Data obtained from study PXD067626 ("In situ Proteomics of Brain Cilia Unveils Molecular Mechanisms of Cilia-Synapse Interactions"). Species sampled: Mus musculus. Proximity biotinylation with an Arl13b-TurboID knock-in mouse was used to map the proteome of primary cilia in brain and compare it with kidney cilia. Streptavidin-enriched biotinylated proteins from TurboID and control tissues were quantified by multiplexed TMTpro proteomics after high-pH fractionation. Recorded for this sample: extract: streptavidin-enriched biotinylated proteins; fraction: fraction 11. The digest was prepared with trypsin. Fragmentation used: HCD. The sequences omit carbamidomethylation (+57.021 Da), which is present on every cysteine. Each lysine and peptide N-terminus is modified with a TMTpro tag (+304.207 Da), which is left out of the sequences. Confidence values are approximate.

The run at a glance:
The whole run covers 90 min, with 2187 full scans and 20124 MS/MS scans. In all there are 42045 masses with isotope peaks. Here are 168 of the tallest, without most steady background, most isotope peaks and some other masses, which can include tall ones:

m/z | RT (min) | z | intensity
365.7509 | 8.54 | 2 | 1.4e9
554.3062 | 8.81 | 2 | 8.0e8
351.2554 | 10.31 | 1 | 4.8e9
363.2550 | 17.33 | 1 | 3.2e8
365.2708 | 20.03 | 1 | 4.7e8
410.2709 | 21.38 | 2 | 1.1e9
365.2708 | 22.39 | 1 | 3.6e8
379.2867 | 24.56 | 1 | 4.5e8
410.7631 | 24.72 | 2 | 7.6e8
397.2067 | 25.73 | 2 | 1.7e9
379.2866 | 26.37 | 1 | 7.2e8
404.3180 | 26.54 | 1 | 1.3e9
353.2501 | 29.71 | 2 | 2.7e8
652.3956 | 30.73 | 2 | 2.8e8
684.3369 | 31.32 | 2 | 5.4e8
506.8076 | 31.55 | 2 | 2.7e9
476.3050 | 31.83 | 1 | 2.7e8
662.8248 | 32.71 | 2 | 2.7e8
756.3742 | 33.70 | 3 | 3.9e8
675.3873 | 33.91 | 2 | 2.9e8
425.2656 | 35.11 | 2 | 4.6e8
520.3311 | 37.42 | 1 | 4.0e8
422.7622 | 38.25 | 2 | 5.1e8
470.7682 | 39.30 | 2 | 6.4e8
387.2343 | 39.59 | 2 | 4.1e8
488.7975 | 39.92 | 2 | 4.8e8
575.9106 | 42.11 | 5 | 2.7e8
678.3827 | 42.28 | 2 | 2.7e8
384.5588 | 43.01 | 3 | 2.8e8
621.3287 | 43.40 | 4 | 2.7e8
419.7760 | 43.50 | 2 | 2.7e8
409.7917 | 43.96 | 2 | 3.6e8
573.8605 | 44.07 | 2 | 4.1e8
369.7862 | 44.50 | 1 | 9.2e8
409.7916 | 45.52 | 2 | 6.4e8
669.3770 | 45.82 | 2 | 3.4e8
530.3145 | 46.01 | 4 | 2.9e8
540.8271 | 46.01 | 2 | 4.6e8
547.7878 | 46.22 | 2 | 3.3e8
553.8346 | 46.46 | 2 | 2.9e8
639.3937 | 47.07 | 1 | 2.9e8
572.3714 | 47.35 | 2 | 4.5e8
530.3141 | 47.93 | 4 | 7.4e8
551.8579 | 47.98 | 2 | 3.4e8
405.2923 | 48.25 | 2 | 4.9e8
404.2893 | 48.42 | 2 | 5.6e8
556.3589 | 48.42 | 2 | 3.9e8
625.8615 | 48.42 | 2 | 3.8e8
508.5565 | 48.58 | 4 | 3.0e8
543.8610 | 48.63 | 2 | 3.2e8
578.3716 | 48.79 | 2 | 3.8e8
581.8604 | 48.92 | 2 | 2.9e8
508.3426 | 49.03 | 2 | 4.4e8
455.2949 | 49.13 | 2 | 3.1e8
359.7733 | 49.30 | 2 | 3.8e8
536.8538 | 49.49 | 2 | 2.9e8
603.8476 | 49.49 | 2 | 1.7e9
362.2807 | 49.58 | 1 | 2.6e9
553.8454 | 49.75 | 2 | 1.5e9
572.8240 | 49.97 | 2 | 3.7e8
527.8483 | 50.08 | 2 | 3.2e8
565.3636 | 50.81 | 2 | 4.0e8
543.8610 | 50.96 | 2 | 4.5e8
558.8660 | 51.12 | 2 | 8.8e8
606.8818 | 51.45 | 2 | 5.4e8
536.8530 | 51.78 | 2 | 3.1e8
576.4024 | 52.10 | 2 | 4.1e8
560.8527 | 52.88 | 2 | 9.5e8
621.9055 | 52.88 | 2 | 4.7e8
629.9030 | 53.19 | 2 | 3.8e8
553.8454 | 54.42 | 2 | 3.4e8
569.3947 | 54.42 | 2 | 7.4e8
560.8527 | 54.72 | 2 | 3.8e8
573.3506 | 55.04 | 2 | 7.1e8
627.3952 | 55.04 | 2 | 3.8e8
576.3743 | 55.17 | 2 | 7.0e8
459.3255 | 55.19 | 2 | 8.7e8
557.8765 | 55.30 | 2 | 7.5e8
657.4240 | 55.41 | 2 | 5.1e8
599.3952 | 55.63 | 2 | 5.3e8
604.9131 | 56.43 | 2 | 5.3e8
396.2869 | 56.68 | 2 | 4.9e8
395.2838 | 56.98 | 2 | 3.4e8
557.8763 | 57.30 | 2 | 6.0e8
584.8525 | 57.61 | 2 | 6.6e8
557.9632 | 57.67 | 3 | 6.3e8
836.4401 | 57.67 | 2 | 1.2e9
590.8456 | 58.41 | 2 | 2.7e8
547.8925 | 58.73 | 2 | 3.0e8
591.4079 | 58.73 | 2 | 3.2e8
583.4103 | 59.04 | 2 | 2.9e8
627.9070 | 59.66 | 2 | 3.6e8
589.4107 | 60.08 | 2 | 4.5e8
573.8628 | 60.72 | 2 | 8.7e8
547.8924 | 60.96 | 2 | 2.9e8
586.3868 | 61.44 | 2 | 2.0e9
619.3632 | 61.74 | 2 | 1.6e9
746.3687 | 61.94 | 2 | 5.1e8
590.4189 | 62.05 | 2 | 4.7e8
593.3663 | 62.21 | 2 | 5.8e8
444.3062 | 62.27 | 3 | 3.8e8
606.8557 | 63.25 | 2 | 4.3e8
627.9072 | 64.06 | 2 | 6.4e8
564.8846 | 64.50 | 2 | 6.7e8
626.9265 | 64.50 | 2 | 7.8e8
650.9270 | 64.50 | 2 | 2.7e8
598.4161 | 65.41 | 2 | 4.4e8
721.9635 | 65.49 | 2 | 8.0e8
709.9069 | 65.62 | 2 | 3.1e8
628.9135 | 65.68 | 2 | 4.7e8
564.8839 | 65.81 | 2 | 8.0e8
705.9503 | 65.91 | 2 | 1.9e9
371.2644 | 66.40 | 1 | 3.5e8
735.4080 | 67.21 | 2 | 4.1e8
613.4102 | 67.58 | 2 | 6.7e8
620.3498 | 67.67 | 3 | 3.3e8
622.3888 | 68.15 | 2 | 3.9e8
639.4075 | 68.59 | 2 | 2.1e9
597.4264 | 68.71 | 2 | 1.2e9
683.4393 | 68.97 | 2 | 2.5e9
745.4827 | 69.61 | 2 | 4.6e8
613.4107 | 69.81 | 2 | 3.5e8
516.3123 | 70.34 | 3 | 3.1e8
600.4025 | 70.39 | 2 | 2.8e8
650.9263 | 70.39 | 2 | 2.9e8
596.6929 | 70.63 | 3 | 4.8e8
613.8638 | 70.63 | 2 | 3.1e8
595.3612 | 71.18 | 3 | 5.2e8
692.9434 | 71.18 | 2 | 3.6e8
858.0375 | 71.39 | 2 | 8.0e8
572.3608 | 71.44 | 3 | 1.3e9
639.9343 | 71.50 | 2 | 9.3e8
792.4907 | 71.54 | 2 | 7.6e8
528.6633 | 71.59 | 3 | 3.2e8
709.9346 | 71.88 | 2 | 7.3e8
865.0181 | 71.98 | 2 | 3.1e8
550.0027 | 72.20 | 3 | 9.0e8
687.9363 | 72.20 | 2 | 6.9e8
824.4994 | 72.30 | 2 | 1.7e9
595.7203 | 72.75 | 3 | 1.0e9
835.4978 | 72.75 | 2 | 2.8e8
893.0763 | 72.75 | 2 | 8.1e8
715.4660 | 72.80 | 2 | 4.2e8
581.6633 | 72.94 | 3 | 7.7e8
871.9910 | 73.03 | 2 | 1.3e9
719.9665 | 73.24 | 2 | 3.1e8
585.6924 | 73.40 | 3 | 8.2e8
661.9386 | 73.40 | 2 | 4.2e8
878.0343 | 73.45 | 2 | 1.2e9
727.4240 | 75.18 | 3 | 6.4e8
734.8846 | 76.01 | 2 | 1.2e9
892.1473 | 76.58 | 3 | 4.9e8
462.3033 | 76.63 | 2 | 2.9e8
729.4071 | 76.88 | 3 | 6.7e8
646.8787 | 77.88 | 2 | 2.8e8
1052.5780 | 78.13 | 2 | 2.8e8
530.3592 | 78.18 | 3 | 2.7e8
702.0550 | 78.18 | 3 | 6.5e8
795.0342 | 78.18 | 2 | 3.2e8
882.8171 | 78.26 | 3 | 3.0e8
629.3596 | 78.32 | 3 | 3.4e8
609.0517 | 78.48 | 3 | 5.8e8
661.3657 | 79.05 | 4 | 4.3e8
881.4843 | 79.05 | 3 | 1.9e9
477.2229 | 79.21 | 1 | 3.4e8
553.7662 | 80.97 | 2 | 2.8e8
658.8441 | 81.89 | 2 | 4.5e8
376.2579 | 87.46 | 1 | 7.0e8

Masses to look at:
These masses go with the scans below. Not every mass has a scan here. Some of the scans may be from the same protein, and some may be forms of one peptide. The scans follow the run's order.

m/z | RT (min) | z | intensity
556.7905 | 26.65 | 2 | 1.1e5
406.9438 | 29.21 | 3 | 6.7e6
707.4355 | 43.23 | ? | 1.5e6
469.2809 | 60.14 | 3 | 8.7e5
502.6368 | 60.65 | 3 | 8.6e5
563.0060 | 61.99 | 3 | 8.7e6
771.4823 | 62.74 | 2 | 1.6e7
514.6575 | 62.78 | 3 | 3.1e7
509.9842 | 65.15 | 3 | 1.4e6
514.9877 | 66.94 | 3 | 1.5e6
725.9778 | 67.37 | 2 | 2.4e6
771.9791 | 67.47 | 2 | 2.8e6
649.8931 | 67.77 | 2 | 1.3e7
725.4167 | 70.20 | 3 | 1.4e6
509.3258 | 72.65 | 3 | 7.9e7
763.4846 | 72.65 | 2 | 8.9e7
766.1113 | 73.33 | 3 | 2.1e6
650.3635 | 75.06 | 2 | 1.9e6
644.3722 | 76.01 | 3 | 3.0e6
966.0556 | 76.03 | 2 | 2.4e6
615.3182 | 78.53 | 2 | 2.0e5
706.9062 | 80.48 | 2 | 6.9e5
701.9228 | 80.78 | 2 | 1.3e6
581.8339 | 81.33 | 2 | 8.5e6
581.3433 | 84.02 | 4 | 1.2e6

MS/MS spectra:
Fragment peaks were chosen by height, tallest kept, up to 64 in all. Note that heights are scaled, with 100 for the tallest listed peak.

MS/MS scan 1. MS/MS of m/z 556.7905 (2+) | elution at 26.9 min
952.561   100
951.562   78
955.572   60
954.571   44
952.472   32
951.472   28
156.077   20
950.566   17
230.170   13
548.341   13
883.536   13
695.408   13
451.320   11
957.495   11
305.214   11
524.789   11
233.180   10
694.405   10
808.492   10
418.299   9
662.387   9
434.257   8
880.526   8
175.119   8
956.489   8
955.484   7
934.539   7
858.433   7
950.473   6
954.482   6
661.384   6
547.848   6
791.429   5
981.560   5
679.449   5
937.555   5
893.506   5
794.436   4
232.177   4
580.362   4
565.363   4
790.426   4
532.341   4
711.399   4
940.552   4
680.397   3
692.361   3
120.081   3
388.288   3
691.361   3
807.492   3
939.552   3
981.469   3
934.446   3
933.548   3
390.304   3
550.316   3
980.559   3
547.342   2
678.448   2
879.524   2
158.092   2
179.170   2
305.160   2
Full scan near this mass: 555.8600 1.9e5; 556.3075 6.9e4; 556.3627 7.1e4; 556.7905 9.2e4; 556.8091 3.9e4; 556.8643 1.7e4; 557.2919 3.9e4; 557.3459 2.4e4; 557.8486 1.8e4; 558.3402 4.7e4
Proposed peptide: no reliable match

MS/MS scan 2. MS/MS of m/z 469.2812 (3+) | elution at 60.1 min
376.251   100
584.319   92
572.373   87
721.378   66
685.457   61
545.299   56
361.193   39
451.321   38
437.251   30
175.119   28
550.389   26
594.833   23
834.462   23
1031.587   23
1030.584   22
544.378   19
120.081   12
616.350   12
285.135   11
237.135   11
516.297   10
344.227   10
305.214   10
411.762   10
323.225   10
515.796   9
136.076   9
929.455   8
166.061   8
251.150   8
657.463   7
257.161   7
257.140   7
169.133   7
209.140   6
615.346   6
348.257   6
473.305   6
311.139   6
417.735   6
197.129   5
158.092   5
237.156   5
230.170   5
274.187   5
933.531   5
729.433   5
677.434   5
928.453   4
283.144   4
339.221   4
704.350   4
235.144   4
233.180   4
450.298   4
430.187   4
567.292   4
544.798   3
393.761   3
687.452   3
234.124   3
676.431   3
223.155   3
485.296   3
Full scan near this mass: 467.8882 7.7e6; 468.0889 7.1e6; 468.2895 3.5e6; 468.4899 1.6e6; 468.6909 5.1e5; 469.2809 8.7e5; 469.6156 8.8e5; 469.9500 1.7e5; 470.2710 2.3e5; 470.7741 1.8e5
Proposed peptide: APVLHFYVR 0.99
From: Phosphoribosylformylglycinamidine synthase (Pfas, Q5SUR0)
Peak identities:
| m/z | ion |
|---|---|
| 120.081 | immonium F |
| 136.076 | immonium Y |
| 158.092 | y1-NH3 |
| 169.133 | internal PV-CO |
| 175.119 | y1 |
| 197.129 | internal PV |
| 223.155 | internal LH-CO |
| 251.150 | internal LH |
| 257.140 | internal HF-CO |
| 257.161 | y2-NH3 |
| 274.187 | y2 |
| 283.144 | internal FY-CO |
| 285.135 | internal HF |
| 305.214 | intact tag |
| 311.139 | internal FY |
| 348.257 | a1 |
| 361.193 | y5²⁺ |
| 376.251 | b1 |
| 411.762 | b5²⁺ |
| 417.735 | y6²⁺ |
| 437.251 | y3 |
| 473.305 | b2 |
| 485.296 | b6²⁺ |
| 515.796 | y8²⁺ |
| 516.297 | y8²⁺ isotope |
| 544.378 | a3 |
| 567.292 | y4-NH3 |
| 572.373 | b3 |
| 584.319 | y4 |
| 657.463 | a4 |
| 685.457 | b4 |
| 704.350 | y5-NH3 |
| 721.378 | y5 |
| 834.462 | y6 |
| 933.531 | y7 |
| 1030.584 | y8 |
| 1031.587 | y8 isotope |

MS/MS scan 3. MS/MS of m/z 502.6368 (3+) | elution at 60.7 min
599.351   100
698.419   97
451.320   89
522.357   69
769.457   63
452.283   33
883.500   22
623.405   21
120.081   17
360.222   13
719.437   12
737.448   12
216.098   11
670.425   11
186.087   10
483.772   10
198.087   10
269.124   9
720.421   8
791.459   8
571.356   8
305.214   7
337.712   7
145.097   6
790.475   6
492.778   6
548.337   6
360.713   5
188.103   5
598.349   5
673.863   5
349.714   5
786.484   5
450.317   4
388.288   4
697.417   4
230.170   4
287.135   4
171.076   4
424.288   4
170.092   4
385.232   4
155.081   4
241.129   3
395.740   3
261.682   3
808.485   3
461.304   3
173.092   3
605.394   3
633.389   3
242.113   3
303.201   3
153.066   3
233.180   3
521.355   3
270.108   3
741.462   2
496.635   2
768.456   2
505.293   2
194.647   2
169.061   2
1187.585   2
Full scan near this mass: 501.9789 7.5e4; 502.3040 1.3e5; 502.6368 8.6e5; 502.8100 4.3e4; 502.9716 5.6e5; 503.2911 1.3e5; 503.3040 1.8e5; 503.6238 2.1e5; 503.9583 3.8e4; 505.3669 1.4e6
Proposed peptide: FFVANTAK 0.99
From: Succinate--CoA ligase [GDP-forming] subunit beta, mitochondrial (Suclg2, Q9Z2I8)
Peak identities:
| m/z | ion |
|---|---|
| 120.081 | immonium F |
| 145.097 | internal TA-CO |
| 155.081 | internal TA-H2O |
| 173.092 | internal TA |
| 186.087 | internal AN |
| 188.103 | internal NT-CO |
| 198.087 | internal NT-H2O |
| 216.098 | internal NT |
| 261.682 | y2²⁺ |
| 269.124 | internal ANT-H2O |
| 287.135 | internal ANT |
| 303.201 | y3-H2O²⁺ |
| 305.214 | intact tag |
| 360.222 | y4-H2O²⁺ |
| 360.713 | y4-NH3²⁺ |
| 395.740 | y5-H2O²⁺ |
| 424.288 | a1 |
| 451.320 | y1 |
| 452.283 | b1 |
| 496.635 | precursor-H2O³⁺ |
| 522.357 | y2 |
| 571.356 | a2 |
| 599.351 | b2 |
| 605.394 | y3-H2O |
| 623.405 | y3 |
| 670.425 | a3 |
| 698.419 | b3 |
| 719.437 | y4-H2O |
| 720.421 | y4-NH3 |
| 737.448 | y4 |
| 741.462 | a4 |
| 769.457 | b4 |
| 790.475 | y5-H2O |
| 791.459 | y5-NH3 |
| 808.485 | y5 |
| 883.500 | b5 |

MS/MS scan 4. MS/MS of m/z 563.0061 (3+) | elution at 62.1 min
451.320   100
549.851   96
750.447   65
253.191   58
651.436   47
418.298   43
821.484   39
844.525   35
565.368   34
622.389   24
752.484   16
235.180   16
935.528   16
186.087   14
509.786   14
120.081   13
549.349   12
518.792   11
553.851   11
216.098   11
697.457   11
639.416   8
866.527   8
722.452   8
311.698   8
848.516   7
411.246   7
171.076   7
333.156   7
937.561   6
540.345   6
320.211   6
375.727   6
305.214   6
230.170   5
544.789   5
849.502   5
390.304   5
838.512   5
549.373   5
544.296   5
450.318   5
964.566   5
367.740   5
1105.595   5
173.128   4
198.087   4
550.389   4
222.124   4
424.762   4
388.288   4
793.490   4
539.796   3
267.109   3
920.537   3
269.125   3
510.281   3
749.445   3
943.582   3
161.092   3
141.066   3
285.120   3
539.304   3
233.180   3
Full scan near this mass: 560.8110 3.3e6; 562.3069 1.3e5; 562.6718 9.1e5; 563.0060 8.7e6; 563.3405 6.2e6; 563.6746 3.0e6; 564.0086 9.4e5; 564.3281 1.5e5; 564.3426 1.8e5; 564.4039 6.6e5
Proposed peptide: IFGQANTSLK 0.99
From: Long-chain-fatty-acid--CoA ligase 1 (Acsl1, P41216)
Peak identities:
| m/z | ion |
|---|---|
| 120.081 | immonium F |
| 186.087 | internal GQ |
| 198.087 | internal NT-H2O |
| 216.098 | internal NT |
| 305.214 | intact tag |
| 333.156 | internal FGQ |
| 367.740 | y4-H2O²⁺ |
| 390.304 | a1 |
| 418.298 | b1 |
| 424.762 | y5-H2O²⁺ |
| 451.320 | y1 |
| 565.368 | b2 |
| 622.389 | b3 |
| 651.436 | y3 |
| 722.452 | a4 |
| 750.447 | b4 |
| 752.484 | y4 |
| 793.490 | a5 |
| 821.484 | b5 |
| 848.516 | y5-H2O |
| 849.502 | y5-NH3 |
| 866.527 | y5 |
| 920.537 | y6-NH3 |
| 935.528 | b6 |
| 937.561 | y6 |
| 1105.595 | b8-H2O |

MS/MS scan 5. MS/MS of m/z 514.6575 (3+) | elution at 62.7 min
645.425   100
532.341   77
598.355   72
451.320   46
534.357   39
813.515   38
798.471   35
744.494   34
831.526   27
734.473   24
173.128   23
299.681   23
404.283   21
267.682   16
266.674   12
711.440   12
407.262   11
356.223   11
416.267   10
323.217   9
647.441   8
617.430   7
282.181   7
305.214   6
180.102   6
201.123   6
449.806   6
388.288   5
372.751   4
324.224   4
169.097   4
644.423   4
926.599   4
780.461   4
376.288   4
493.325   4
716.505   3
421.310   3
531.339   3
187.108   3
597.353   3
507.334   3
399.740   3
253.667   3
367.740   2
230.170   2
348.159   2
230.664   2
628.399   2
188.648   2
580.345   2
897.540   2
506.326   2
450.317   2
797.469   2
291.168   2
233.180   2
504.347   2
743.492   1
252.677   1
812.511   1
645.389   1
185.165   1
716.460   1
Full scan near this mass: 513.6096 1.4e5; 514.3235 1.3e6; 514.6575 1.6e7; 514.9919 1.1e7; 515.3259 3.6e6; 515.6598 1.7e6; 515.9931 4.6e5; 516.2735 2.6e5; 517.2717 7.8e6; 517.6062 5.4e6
Proposed peptide: VQLVSIM(ox)K 0.99
From: Neurochondrin (Ncdn, Q9Z0E0)
Peak identities:
| m/z | ion |
|---|---|
| 169.097 | internal VS-H2O |
| 173.128 | internal SI-CO |
| 187.108 | internal VS |
| 201.123 | internal SI |
| 267.682 | y2-CH4SO²⁺ |
| 291.168 | y2-NH3²⁺ |
| 299.681 | y2²⁺ |
| 305.214 | intact tag |
| 324.224 | y3-CH4SO²⁺ |
| 348.159 | internal SIM(ox) |
| 356.223 | y3²⁺ |
| 367.740 | y4-CH4SO²⁺ |
| 376.288 | a1 |
| 399.740 | y4²⁺ |
| 404.283 | b1 |
| 451.320 | y1 |
| 493.325 | precursor-CH4SO³⁺ |
| 504.347 | a2 |
| 532.341 | b2 |
| 534.357 | y2-CH4SO |
| 580.345 | y2-H2O |
| 598.355 | y2 |
| 617.430 | a3 |
| 628.399 | b3-NH3 |
| 645.425 | b3 |
| 647.441 | y3-CH4SO |
| 711.440 | y3 |
| 734.473 | y4-CH4SO |
| 744.494 | b4 |
| 780.461 | y4-H2O |
| 798.471 | y4 |
| 813.515 | b5-H2O |
| 831.526 | b5 |
| 897.540 | y5 |
| 926.599 | b6-H2O |

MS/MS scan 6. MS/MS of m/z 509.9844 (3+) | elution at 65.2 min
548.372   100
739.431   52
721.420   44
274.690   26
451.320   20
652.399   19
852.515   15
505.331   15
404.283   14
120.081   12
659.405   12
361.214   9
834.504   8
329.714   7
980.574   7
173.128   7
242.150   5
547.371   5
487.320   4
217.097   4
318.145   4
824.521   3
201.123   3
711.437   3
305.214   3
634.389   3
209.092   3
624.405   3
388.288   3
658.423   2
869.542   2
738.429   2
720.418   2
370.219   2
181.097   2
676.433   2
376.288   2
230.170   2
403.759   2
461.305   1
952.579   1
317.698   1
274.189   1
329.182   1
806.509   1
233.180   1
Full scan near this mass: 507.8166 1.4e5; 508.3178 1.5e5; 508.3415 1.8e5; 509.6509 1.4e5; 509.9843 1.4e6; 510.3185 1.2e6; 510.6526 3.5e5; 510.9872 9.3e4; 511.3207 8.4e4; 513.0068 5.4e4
Proposed peptide: VTFSLQPK 0.99
From: von Willebrand factor A domain-containing protein 5A (Vwa5a, Q99KC8)
Peak identities:
| m/z | ion |
|---|---|
| 120.081 | immonium F |
| 173.128 | internal SL-CO |
| 201.123 | internal SL |
| 242.150 | internal LQ |
| 274.690 | y2²⁺ |
| 305.214 | intact tag |
| 329.182 | internal SLQ |
| 376.288 | a1 |
| 404.283 | b1 |
| 451.320 | y1 |
| 487.320 | b2-H2O |
| 505.331 | b2 |
| 548.372 | y2 |
| 624.405 | a3 |
| 634.389 | b3-H2O |
| 652.399 | b3 |
| 658.423 | y3-H2O |
| 659.405 | y3-NH3 |
| 676.433 | y3 |
| 711.437 | a4 |
| 721.420 | b4-H2O |
| 739.431 | b4 |
| 824.521 | a5 |
| 834.504 | b5-H2O |
| 852.515 | b5 |
| 952.579 | a6 |
| 980.574 | b6 |

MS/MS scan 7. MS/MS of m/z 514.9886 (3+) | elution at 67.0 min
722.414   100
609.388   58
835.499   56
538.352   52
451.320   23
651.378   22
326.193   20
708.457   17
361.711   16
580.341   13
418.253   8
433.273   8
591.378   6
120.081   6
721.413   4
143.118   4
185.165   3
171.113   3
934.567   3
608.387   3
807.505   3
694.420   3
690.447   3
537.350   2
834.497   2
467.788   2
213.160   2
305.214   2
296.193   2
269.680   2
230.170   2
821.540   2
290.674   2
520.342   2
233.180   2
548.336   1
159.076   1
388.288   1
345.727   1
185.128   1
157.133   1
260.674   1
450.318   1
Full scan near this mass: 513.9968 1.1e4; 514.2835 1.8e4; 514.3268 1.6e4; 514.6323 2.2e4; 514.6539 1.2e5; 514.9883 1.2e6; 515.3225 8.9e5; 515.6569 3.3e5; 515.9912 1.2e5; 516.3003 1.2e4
Proposed peptide: QFAALVASK 0.99
From: 26S proteasome non-ATPase regulatory subunit 1 (Psmd1, Q3TXS7)
Peak identities:
| m/z | ion |
|---|---|
| 120.081 | immonium F |
| 143.118 | internal VA-CO |
| 157.133 | internal AL-CO |
| 159.076 | internal AS |
| 171.113 | internal VA |
| 185.128 | internal AL |
| 185.165 | internal LV-CO |
| 213.160 | internal LV |
| 260.674 | y2-H2O²⁺ |
| 269.680 | y2²⁺ |
| 296.193 | y3-H2O²⁺ |
| 305.214 | intact tag |
| 345.727 | y4-H2O²⁺ |
| 433.273 | b1 |
| 451.320 | y1 |
| 520.342 | y2-H2O |
| 538.352 | y2 |
| 580.341 | b2 |
| 591.378 | y3-H2O |
| 609.388 | y3 |
| 651.378 | b3 |
| 690.447 | y4-H2O |
| 694.420 | a4 |
| 708.457 | y4 |
| 722.414 | b4 |
| 807.505 | a5 |
| 821.540 | y5 |
| 835.499 | b5 |
| 934.567 | b6 |

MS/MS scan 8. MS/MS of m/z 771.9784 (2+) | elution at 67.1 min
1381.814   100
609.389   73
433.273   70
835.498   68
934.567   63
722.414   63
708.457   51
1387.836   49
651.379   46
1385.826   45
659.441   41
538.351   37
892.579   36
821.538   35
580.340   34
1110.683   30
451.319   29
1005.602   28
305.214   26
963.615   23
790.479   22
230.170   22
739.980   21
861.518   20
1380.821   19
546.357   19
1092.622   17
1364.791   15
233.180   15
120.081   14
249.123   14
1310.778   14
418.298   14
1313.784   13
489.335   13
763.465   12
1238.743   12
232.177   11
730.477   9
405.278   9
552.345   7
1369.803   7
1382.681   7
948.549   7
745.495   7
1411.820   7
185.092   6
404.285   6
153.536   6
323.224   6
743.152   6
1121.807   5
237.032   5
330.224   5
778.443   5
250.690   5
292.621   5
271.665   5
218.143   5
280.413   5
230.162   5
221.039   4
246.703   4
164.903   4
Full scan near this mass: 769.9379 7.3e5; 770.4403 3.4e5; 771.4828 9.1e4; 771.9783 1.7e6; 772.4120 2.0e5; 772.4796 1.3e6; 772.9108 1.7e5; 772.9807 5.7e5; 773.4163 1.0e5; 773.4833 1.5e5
Same neutral mass as scan 7, in a different charge state and at about the same time. Recurring here: that scan's b4, b5, b6, y1, y2, y3, y4 and y5.
Proposed peptide: QFAALVASK 0.99
From: 26S proteasome non-ATPase regulatory subunit 1 (Psmd1, Q3TXS7)
Peak identities:
| m/z | ion |
|---|---|
| 120.081 | immonium F |
| 305.214 | intact tag |
| 405.278 | a1 |
| 433.273 | b1 |
| 451.319 | y1 |
| 538.351 | y2 |
| 552.345 | a2 |
| 580.340 | b2 |
| 609.389 | y3 |
| 651.379 | b3 |
| 708.457 | y4 |
| 722.414 | b4 |
| 763.465 | precursor-NH3²⁺ |
| 821.538 | y5 |
| 835.498 | b5 |
| 892.579 | y6 |
| 934.567 | b6 |
| 963.615 | y7 |
| 1005.602 | b7 |
| 1110.683 | y8 |

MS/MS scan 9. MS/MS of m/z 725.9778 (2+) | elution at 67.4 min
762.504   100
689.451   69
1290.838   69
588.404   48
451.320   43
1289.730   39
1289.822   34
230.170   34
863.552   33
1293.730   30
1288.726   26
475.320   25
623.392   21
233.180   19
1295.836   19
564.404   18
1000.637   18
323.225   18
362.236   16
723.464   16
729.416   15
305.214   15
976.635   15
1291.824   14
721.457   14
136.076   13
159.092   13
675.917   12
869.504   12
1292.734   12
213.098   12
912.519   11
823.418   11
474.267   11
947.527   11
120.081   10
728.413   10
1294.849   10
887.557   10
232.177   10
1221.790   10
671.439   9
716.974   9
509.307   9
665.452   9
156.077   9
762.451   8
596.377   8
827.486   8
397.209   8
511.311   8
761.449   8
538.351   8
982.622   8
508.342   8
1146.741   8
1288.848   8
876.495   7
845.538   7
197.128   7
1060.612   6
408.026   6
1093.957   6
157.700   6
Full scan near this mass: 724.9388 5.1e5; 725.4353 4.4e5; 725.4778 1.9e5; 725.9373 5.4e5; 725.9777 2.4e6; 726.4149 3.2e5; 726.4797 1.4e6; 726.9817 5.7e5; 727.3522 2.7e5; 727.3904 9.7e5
Proposed peptide: GLLTPTLK 0.99
From: Long-chain-fatty-acid--CoA ligase 1 (Acsl1, P41216) (or a close relative)
Peak identities:
| m/z | ion |
|---|---|
| 305.214 | intact tag |
| 362.236 | b1 |
| 451.320 | y1 |
| 475.320 | b2 |
| 564.404 | y2 |
| 588.404 | b3 |
| 665.452 | y3 |
| 671.439 | b4-H2O |
| 689.451 | b4 |
| 716.974 | precursor-H2O²⁺ |
| 762.504 | y4 |
| 845.538 | y5-H2O |
| 863.552 | y5 |
| 887.557 | b6 |
| 976.635 | y6 |
| 982.622 | b7-H2O |
| 1000.637 | b7 |

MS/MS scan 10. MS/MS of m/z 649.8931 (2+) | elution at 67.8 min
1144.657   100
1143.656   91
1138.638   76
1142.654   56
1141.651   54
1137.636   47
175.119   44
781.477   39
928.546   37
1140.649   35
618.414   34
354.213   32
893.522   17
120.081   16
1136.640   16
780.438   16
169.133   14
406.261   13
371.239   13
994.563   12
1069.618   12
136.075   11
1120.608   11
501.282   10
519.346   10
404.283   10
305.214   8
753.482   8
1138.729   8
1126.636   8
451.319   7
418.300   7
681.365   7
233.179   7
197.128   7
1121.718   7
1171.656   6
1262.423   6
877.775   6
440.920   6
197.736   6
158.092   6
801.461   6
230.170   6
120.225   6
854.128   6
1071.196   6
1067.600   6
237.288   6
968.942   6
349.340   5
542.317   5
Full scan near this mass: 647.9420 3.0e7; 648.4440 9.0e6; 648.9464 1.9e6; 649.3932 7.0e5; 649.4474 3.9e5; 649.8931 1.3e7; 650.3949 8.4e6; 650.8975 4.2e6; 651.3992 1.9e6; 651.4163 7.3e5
Proposed peptide: TIVYFPVR 0.99
From: Glutathione S-transferase P 1 (Gstp1, P19157)
Peak identities:
| m/z | ion |
|---|---|
| 120.081 | immonium F |
| 136.075 | immonium Y |
| 158.092 | y1-NH3 |
| 175.119 | y1 |
| 305.214 | intact tag |
| 354.213 | y3-NH3 |
| 371.239 | y3 |
| 406.261 | b1 |
| 501.282 | y4-NH3 |
| 519.346 | b2 |
| 618.414 | b3 |
| 681.365 | y5 |
| 753.482 | a4 |
| 780.438 | y6 |
| 781.477 | b4 |
| 893.522 | y7 |
| 928.546 | b5 |

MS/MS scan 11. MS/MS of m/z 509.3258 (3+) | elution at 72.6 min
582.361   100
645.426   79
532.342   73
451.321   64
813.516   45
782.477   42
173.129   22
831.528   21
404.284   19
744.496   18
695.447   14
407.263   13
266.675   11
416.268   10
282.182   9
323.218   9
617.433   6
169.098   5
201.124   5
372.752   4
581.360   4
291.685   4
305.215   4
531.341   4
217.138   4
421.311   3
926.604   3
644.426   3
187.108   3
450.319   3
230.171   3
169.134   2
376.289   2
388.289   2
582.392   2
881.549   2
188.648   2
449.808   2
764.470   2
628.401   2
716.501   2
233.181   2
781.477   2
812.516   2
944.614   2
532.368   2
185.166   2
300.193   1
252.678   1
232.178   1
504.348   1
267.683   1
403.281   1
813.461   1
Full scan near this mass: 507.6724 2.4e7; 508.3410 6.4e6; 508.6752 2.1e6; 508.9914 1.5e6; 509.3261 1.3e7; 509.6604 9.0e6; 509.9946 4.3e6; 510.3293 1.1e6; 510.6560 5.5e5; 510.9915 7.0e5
Relative to scan 5, this peptide measures about 16.00 Da lighter. The peaks in common include scan 5's b1, b2, b3, b4, b5 and y1. Moved by the same mass, divided by the ion's charge: that scan's y2 to 582.361, y2²⁺ to 291.685, y3 to 695.447, y4 to 782.477, y5 to 881.549.
Proposed peptide: VQLVSIMK 0.99
From: Neurochondrin (Ncdn, Q9Z0E0)
Peak identities:
| m/z | ion |
|---|---|
| 169.098 | internal VS-H2O |
| 173.129 | internal SI-CO |
| 187.108 | internal VS |
| 201.124 | internal SI |
| 282.182 | internal LVS-H2O |
| 291.685 | y2²⁺ |
| 300.193 | internal LVS |
| 305.215 | intact tag |
| 376.289 | a1 |
| 404.284 | b1 |
| 451.321 | y1 |
| 504.348 | a2 |
| 532.342 | b2 |
| 582.361 | y2 |
| 617.433 | a3 |
| 628.401 | b3-NH3 |
| 645.426 | b3 |
| 695.447 | y3 |
| 716.501 | a4 |
| 744.496 | b4 |
| 764.470 | y4-H2O |
| 782.477 | y4 |
| 813.516 | b5-H2O |
| 831.528 | b5 |
| 881.549 | y5 |
| 926.604 | b6-H2O |
| 944.614 | b6 |

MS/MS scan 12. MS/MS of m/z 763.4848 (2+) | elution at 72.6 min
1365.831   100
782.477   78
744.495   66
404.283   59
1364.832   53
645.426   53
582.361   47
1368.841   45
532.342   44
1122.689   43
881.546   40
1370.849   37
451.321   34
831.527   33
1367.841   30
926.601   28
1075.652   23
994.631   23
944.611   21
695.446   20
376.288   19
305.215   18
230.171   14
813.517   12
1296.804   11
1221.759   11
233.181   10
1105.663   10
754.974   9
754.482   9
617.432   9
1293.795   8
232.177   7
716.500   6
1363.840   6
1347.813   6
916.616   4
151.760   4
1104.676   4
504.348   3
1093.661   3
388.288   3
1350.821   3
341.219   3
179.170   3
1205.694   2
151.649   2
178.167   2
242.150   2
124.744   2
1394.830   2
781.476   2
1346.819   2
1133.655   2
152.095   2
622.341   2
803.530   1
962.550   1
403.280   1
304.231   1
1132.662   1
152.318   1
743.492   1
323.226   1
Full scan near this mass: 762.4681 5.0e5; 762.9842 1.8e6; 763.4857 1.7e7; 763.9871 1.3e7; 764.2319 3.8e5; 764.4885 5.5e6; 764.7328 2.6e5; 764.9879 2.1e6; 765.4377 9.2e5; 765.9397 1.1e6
The same neutral mass as scan 11, in a different charge state and at about the same time. Shared peaks include scan 11's b4, b5, b6, y1, y2, y3, y4 and y5.
Proposed peptide: VQLVSIMK 0.99
From: Neurochondrin (Ncdn, Q9Z0E0)
Peak identities:
| m/z | ion |
|---|---|
| 242.150 | internal QL |
| 305.215 | intact tag |
| 341.219 | internal QLV |
| 376.288 | a1 |
| 404.283 | b1 |
| 451.321 | y1 |
| 504.348 | a2 |
| 532.342 | b2 |
| 582.361 | y2 |
| 617.432 | a3 |
| 645.426 | b3 |
| 695.446 | y3 |
| 716.500 | a4 |
| 744.495 | b4 |
| 754.482 | precursor-H2O²⁺ |
| 754.974 | precursor-NH3²⁺ |
| 782.477 | y4 |
| 803.530 | a5 |
| 813.517 | b5-H2O |
| 831.527 | b5 |
| 881.546 | y5 |
| 916.616 | a6 |
| 926.601 | b6-H2O |
| 944.611 | b6 |
| 994.631 | y6 |
| 1075.652 | b7 |
| 1104.676 | y7-H2O |
| 1105.663 | y7-NH3 |
| 1122.689 | y7 |

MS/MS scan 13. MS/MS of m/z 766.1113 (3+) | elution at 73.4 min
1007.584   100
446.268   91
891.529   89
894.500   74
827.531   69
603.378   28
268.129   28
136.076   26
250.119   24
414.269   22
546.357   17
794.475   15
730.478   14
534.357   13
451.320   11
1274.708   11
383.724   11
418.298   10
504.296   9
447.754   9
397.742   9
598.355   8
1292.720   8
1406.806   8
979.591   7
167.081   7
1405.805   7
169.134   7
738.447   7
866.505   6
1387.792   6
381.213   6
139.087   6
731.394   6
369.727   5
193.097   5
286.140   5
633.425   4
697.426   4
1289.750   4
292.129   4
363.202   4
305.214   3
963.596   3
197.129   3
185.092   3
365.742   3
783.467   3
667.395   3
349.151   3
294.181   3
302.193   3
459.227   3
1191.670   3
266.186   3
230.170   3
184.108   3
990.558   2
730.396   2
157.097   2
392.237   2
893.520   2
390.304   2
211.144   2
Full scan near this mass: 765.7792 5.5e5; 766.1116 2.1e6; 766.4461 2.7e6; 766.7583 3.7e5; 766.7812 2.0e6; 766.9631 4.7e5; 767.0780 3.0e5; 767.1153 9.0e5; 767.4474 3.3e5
Proposed peptide: LQGYQLPSTLPPVM(ox)K 0.99
From: Intersectin-1 (Itsn1, Q9Z0R4)
Peak identities:
| m/z | ion |
|---|---|
| 136.076 | immonium Y |
| 157.097 | internal PS-CO |
| 167.081 | internal PS-H2O |
| 169.134 | internal PV-CO |
| 185.092 | internal PS |
| 197.129 | internal PV |
| 211.144 | internal LP |
| 268.129 | internal PST-H2O |
| 286.140 | internal PST |
| 292.129 | internal YQ |
| 294.181 | internal PPV |
| 305.214 | intact tag |
| 349.151 | internal QGY |
| 365.742 | y4-CH4SO²⁺ |
| 390.304 | a1 |
| 397.742 | y4²⁺ |
| 414.269 | y5-CH4SO²⁺ |
| 418.298 | b1 |
| 446.268 | y5²⁺ |
| 451.320 | y1 |
| 534.357 | y2-CH4SO |
| 546.357 | b2 |
| 598.355 | y2 |
| 603.378 | b3 |
| 633.425 | y3-CH4SO |
| 697.426 | y3 |
| 730.478 | y4-CH4SO |
| 794.475 | y4 |
| 827.531 | y5-CH4SO |
| 866.505 | a5 |
| 891.529 | y5 |
| 894.500 | b5 |
| 979.591 | a6 |
| 990.558 | b6-NH3 |
| 1007.584 | b6 |
| 1191.670 | b8 |
| 1274.708 | b9-H2O |
| 1289.750 | y9 |
| 1292.720 | b9 |
| 1387.792 | b10-H2O |
| 1405.805 | b10 |
| 1406.806 | b10 isotope |

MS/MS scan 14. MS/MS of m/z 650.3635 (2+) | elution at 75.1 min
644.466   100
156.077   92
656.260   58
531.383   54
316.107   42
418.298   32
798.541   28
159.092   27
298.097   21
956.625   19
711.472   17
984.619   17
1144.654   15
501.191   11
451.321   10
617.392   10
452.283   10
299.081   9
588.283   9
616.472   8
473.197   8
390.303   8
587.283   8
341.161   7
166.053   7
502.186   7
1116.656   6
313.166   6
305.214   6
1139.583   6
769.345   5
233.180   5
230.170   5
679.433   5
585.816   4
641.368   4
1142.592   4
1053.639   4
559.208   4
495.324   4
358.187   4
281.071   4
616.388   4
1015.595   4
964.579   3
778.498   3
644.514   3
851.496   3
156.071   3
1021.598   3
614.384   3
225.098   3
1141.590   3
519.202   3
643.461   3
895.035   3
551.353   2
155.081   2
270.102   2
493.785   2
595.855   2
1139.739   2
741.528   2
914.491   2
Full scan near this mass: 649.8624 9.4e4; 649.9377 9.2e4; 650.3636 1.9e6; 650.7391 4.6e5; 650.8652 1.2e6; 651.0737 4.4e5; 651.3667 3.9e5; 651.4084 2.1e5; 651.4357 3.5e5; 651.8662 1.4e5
Proposed peptide: LLLPGWCH 0.99
From: Neurochondrin (Ncdn, Q9Z0E0)
Peak identities:
| m/z | ion |
|---|---|
| 155.081 | internal PG |
| 156.077 | y1 |
| 159.092 | immonium W |
| 298.097 | y2-H2O |
| 305.214 | intact tag |
| 316.107 | y2 |
| 341.161 | internal PGW |
| 390.303 | a1 |
| 418.298 | b1 |
| 501.191 | internal PGWC |
| 502.186 | y3 |
| 531.383 | b2 |
| 559.208 | y4 |
| 616.472 | a3 |
| 644.466 | b3 |
| 656.260 | y5 |
| 769.345 | y6 |
| 798.541 | b5 |
| 956.625 | a6 |
| 984.619 | b6 |
| 1116.656 | a7 |
| 1144.654 | b7 |

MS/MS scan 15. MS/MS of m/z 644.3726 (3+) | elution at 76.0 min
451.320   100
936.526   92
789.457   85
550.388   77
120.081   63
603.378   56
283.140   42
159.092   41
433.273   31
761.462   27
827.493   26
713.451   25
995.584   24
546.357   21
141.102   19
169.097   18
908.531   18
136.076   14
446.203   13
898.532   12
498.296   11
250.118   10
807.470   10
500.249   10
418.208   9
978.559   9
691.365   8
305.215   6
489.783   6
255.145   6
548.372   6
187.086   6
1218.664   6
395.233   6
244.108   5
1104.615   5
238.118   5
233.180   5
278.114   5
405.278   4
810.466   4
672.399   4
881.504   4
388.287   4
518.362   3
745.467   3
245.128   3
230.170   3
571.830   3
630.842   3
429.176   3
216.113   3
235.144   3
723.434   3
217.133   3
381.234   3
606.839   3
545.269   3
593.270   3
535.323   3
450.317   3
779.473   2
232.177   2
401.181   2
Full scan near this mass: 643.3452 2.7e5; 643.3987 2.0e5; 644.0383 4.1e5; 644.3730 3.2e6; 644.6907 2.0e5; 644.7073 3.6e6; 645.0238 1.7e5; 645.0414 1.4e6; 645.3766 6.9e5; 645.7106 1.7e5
Proposed peptide: QIGWFPANYVK 0.99
From: Intersectin-1 (Itsn1, Q9Z0R4)
Peak identities:
| m/z | ion |
|---|---|
| 120.081 | immonium F |
| 136.076 | immonium Y |
| 141.102 | internal PA-CO |
| 159.092 | immonium W |
| 169.097 | internal PA |
| 216.113 | internal GW-CO |
| 217.133 | internal FP-CO |
| 244.108 | internal GW |
| 245.128 | internal FP |
| 250.118 | internal NY-CO |
| 278.114 | internal NY |
| 283.140 | internal PAN |
| 305.215 | intact tag |
| 405.278 | a1 |
| 433.273 | b1 |
| 446.203 | internal PANY |
| 451.320 | y1 |
| 489.783 | y6-NH3²⁺ |
| 498.296 | y6²⁺ |
| 518.362 | a2 |
| 545.269 | internal PANYV |
| 546.357 | b2 |
| 550.388 | y2 |
| 571.830 | y7²⁺ |
| 603.378 | b3 |
| 713.451 | y3 |
| 761.462 | a4 |
| 789.457 | b4 |
| 810.466 | y4-NH3 |
| 827.493 | y4 |
| 881.504 | y5-NH3 |
| 898.532 | y5 |
| 908.531 | a5 |
| 936.526 | b5 |
| 978.559 | y6-NH3 |
| 995.584 | y6 |
| 1104.615 | b7 |
| 1218.664 | b8 |

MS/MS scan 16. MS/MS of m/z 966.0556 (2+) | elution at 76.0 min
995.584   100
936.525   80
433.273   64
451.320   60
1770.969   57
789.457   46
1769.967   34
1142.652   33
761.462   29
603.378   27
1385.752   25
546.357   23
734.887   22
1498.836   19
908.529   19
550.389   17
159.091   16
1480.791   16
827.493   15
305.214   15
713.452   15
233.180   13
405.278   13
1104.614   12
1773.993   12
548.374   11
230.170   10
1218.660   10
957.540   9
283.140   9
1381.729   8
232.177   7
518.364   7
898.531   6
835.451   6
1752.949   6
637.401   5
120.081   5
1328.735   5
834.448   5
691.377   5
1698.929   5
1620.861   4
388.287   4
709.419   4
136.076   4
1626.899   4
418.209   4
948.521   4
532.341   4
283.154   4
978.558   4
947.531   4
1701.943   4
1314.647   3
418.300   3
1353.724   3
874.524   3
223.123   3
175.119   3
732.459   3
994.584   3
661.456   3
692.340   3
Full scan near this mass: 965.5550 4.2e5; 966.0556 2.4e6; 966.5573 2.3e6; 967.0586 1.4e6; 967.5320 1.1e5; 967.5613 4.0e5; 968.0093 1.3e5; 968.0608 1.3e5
The same neutral mass as scan 15, at another charge and at about the same time. Recurring here: scan 15's b7, b8, y1, y2, y3, y4, y5 and y6.
Proposed peptide: QIGWFPANYVK 0.99
From: Intersectin-1 (Itsn1, Q9Z0R4)
Peak identities:
| m/z | ion |
|---|---|
| 120.081 | immonium F |
| 136.076 | immonium Y |
| 159.091 | immonium W |
| 283.140 | internal PAN |
| 305.214 | intact tag |
| 405.278 | a1 |
| 433.273 | b1 |
| 451.320 | y1 |
| 518.364 | a2 |
| 546.357 | b2 |
| 550.389 | y2 |
| 603.378 | b3 |
| 713.452 | y3 |
| 761.462 | a4 |
| 789.457 | b4 |
| 827.493 | y4 |
| 898.531 | y5 |
| 908.529 | a5 |
| 936.525 | b5 |
| 957.540 | precursor-NH3²⁺ |
| 978.558 | y6-NH3 |
| 995.584 | y6 |
| 1104.614 | b7 |
| 1142.652 | y7 |
| 1218.660 | b8 |
| 1328.735 | y8 |
| 1353.724 | a9 |
| 1381.729 | b9 |
| 1385.752 | y9 |
| 1480.791 | b10 |
| 1498.836 | y10 |

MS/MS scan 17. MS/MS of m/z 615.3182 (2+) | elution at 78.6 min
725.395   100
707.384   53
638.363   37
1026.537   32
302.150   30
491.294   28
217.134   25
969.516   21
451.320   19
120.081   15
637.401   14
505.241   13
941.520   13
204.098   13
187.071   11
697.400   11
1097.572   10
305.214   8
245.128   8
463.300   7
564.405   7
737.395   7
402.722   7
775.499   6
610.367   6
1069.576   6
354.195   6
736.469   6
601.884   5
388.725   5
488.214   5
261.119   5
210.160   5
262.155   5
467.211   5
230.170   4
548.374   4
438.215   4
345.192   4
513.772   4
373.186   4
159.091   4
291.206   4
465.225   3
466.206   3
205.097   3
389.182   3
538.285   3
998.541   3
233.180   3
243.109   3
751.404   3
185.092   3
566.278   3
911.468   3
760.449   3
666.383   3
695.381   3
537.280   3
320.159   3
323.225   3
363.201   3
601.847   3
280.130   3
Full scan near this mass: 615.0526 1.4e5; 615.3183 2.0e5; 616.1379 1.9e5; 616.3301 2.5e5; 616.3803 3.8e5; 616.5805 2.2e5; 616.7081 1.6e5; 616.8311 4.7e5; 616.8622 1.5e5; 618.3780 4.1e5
Proposed peptide: WFSPFGAN 0.99
From: Bifunctional ligase/repressor BirA (birA, P06709, Escherichia coli), a common contaminant
Peak identities:
| m/z | ion |
|---|---|
| 120.081 | immonium F |
| 159.091 | immonium W |
| 185.092 | internal SP |
| 187.071 | y2-NH3 |
| 204.098 | y2 |
| 205.097 | internal FG |
| 217.134 | internal PF-CO |
| 243.109 | y3-H2O |
| 245.128 | internal PF |
| 261.119 | y3 |
| 302.150 | internal PFG |
| 305.214 | intact tag |
| 373.186 | internal PFGA |
| 389.182 | internal SPFG |
| 463.300 | a1 |
| 488.214 | y5-NH3 |
| 491.294 | b1 |
| 505.241 | y5 |
| 610.367 | a2 |
| 638.363 | b2 |
| 697.400 | a3 |
| 707.384 | b3-H2O |
| 725.395 | b3 |
| 941.520 | a5 |
| 969.516 | b5 |
| 998.541 | a6 |
| 1026.537 | b6 |
| 1069.576 | a7 |
| 1097.572 | b7 |

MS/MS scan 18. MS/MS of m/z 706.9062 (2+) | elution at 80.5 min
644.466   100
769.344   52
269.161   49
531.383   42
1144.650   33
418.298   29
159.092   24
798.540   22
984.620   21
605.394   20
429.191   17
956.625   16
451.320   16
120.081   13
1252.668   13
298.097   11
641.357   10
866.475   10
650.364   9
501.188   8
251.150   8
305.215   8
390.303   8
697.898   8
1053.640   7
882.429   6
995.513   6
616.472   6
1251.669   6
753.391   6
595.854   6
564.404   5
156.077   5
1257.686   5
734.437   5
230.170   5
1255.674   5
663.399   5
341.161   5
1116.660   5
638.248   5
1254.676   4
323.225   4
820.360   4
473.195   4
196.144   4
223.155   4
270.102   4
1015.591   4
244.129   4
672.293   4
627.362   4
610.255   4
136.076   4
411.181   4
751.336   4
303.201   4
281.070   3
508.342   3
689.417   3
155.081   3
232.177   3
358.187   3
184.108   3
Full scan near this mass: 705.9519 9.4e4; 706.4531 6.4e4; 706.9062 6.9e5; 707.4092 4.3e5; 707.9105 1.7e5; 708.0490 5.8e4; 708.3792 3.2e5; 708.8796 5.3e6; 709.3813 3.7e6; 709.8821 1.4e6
Against scan 14, this peptide measures about 113.09 Da heavier. Recurring here: that scan's b1, b2, b3, b5, b6 and b7. Moved by the same mass: that scan's y1 to 269.161 (y2 here), y2 to 429.191 (y3 here), y4 to 672.293 (y5 here), y5 to 769.344 (y6 here), y6 to 882.429 (y7 here).
Proposed peptide: LLLPGWCHL 0.99
From: Neurochondrin (Ncdn, Q9Z0E0)
Peak identities:
| m/z | ion |
|---|---|
| 155.081 | internal PG |
| 159.092 | immonium W |
| 251.150 | y2-H2O |
| 269.161 | y2 |
| 270.102 | internal CH-CO |
| 298.097 | internal CH |
| 305.215 | intact tag |
| 341.161 | internal PGW |
| 390.303 | a1 |
| 411.181 | y3-H2O |
| 418.298 | b1 |
| 429.191 | y3 |
| 501.188 | internal PGWC |
| 531.383 | b2 |
| 616.472 | a3 |
| 638.248 | internal PGWCH |
| 641.357 | b8²⁺ |
| 644.466 | b3 |
| 672.293 | y5 |
| 697.898 | precursor-H2O²⁺ |
| 769.344 | y6 |
| 798.540 | b5 |
| 882.429 | y7 |
| 956.625 | a6 |
| 984.620 | b6 |
| 995.513 | y8 |
| 1116.660 | a7 |
| 1144.650 | b7 |

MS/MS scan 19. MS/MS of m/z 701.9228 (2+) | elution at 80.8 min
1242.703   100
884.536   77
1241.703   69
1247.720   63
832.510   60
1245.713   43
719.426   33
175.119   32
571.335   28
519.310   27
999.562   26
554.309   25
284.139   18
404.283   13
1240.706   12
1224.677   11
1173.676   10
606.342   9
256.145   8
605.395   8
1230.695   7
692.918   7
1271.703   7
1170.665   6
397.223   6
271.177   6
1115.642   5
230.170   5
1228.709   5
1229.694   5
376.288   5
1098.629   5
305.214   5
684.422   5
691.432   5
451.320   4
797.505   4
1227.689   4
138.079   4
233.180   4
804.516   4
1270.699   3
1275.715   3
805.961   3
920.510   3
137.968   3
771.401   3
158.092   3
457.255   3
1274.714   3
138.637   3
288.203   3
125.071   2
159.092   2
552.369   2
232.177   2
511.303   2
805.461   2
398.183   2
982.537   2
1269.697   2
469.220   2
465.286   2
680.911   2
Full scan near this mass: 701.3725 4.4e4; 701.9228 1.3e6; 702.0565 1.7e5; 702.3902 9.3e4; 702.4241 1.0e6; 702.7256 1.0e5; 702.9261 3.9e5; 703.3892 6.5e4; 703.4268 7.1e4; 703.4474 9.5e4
Proposed peptide: VDSLIPWIR 0.99
From: Microtubule-actin cross-linking factor 1, isoforms 1/2/3/4 (Macf1, Q9QXZ0)
Peak identities:
| m/z | ion |
|---|---|
| 158.092 | y1-NH3 |
| 159.092 | immonium W |
| 175.119 | y1 |
| 256.145 | internal PW-CO |
| 271.177 | y2-NH3 |
| 284.139 | internal PW |
| 288.203 | y2 |
| 305.214 | intact tag |
| 376.288 | a1 |
| 397.223 | internal IPW |
| 404.283 | b1 |
| 457.255 | y3-NH3 |
| 519.310 | b2 |
| 554.309 | y4-NH3 |
| 571.335 | y4 |
| 606.342 | b3 |
| 684.422 | y5 |
| 691.432 | a4 |
| 692.918 | precursor-H2O²⁺ |
| 719.426 | b4 |
| 797.505 | y6 |
| 804.516 | a5 |
| 832.510 | b5 |
| 884.536 | y7 |
| 982.537 | y8-NH3 |
| 999.562 | y8 |
| 1115.642 | b7 |

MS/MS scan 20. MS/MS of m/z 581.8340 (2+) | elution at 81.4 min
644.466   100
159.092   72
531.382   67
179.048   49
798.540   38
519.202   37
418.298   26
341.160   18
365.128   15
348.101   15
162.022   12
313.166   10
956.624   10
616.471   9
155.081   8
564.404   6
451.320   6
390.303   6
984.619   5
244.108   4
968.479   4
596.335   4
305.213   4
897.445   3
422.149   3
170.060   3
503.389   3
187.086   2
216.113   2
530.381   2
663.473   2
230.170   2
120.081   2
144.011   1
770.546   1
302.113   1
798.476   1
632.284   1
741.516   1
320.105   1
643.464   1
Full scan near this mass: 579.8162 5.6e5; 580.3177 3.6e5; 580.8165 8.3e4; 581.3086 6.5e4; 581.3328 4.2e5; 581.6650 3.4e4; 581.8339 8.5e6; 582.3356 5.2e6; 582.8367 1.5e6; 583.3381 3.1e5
Relative to scan 14, this peptide measures about 137.06 Da lighter. Shared peaks include scan 14's b1, b2, b3, b5 and b6. Moved by the same mass: that scan's y2 to 179.048 (y1 here), y3 to 365.128 (y2 here), y4 to 422.149 (y3 here), y5 to 519.202 (y4 here), y6 to 632.284 (y5 here).
Proposed peptide: LLLPGWC 0.99
From: Neurochondrin (Ncdn, Q9Z0E0)
Peak identities:
| m/z | ion |
|---|---|
| 155.081 | internal PG |
| 159.092 | immonium W |
| 179.048 | y1 |
| 216.113 | internal GW-CO |
| 244.108 | internal GW |
| 305.213 | intact tag |
| 341.160 | internal PGW |
| 365.128 | y2 |
| 390.303 | a1 |
| 418.298 | b1 |
| 422.149 | y3 |
| 503.389 | a2 |
| 519.202 | y4 |
| 531.382 | b2 |
| 616.471 | a3 |
| 632.284 | y5 |
| 644.466 | b3 |
| 741.516 | b4 |
| 770.546 | a5 |
| 798.540 | b5 |
| 956.624 | a6 |
| 984.619 | b6 |

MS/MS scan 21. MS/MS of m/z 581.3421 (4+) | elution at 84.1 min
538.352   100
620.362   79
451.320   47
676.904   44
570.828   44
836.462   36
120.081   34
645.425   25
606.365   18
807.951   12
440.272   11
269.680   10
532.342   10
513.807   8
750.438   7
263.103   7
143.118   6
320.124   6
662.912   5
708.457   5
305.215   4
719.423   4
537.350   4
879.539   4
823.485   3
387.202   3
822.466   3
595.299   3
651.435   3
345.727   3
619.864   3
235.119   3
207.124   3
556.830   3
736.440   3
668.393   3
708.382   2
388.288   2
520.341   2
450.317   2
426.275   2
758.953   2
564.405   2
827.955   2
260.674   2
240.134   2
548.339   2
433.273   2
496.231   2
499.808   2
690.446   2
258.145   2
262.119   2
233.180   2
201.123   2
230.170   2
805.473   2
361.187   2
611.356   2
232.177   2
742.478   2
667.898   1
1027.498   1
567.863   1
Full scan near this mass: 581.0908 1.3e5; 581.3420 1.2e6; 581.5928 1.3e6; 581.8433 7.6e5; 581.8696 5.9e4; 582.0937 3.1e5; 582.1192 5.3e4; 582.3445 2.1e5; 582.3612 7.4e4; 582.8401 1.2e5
Proposed peptide: GAVLPHFNVLFDGLSK 0.99
From: Protein VAC14 homolog (Vac14, Q80WQ2)
Peak identities:
| m/z | ion |
|---|---|
| 120.081 | immonium F |
| 201.123 | internal LS |
| 207.124 | internal PH-CO |
| 235.119 | internal PH |
| 240.134 | internal GLS-H2O |
| 258.145 | internal GLS |
| 260.674 | y2-H2O²⁺ |
| 262.119 | internal FN |
| 263.103 | internal FD |
| 269.680 | y2²⁺ |
| 305.215 | intact tag |
| 320.124 | internal FDG |
| 345.727 | y4-H2O²⁺ |
| 361.187 | internal FNV |
| 433.273 | b2 |
| 440.272 | b6²⁺ |
| 451.320 | y1 |
| 496.231 | internal PHFN |
| 513.807 | b7²⁺ |
| 520.341 | y2-H2O |
| 532.342 | b3 |
| 538.352 | y2 |
| 570.828 | b8²⁺ |
| 595.299 | internal PHFNV |
| 611.356 | b9-H2O²⁺ |
| 620.362 | b9²⁺ |
| 645.425 | b4 |
| 651.435 | y3 |
| 667.898 | b10-H2O²⁺ |
| 668.393 | b10-NH3²⁺ |
| 676.904 | b10²⁺ |
| 690.446 | y4-H2O |
| 708.382 | internal PHFNVL |
| 708.457 | y4 |
| 742.478 | b5 |
| 750.438 | b11²⁺ |
| 805.473 | y5-H2O |
| 807.951 | b12²⁺ |
| 823.485 | y5 |
| 827.955 | b13-NH3²⁺ |
| 836.462 | b13²⁺ |
| 879.539 | b6 |

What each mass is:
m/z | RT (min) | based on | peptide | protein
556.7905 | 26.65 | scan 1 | no label | -
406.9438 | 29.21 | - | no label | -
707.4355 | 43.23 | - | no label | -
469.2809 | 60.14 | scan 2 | APVLHFYVR | Pfas
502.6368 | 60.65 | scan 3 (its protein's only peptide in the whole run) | FFVANTAK | Suclg2 (rests on one peptide)
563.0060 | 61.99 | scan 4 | IFGQANTSLK | Acsl1
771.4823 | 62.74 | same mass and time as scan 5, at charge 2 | VQLVSIM(ox)K | Ncdn
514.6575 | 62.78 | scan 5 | VQLVSIM(ox)K | Ncdn
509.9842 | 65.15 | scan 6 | VTFSLQPK | Vwa5a
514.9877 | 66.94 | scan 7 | QFAALVASK | Psmd1
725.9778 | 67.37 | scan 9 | GLLTPTLK | Acsl1 (or a close relative)
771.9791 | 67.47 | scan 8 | QFAALVASK | Psmd1
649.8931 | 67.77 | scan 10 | TIVYFPVR | Gstp1
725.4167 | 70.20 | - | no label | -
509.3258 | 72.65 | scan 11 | VQLVSIMK | Ncdn
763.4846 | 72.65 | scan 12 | VQLVSIMK | Ncdn
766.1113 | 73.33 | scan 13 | LQGYQLPSTLPPVM(ox)K | Itsn1
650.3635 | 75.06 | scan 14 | LLLPGWCH | Ncdn
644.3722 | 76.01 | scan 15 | QIGWFPANYVK | Itsn1
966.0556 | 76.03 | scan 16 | QIGWFPANYVK | Itsn1
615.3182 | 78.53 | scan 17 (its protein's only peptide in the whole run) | WFSPFGAN | birA of Escherichia coli, a contaminant (rests on one peptide)
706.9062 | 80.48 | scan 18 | LLLPGWCHL | Ncdn
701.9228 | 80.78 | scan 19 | VDSLIPWIR | Macf1
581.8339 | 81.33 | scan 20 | LLLPGWC | Ncdn
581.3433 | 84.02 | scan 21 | GAVLPHFNVLFDGLSK | Vac14

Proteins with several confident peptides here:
- Scans 4 and 9: 2 peptides of Long-chain-fatty-acid--CoA ligase 1 (Acsl1, P41216). These scans cover residues 378-387 and 669-676 of its 699 residues. 1 of the peptides could also come from a close relative.
- Scans 5, 11, 12, 14, 18 and 20: 4 peptides of Neurochondrin (Ncdn, Q9Z0E0). These scans cover residues 362-369 and 463-471 of its 729 residues.
- Scans 13, 15 and 16: 2 peptides of Intersectin-1 (Itsn1, Q9Z0R4). These scans cover residues 89-103 and 1117-1127 of its 1714 residues.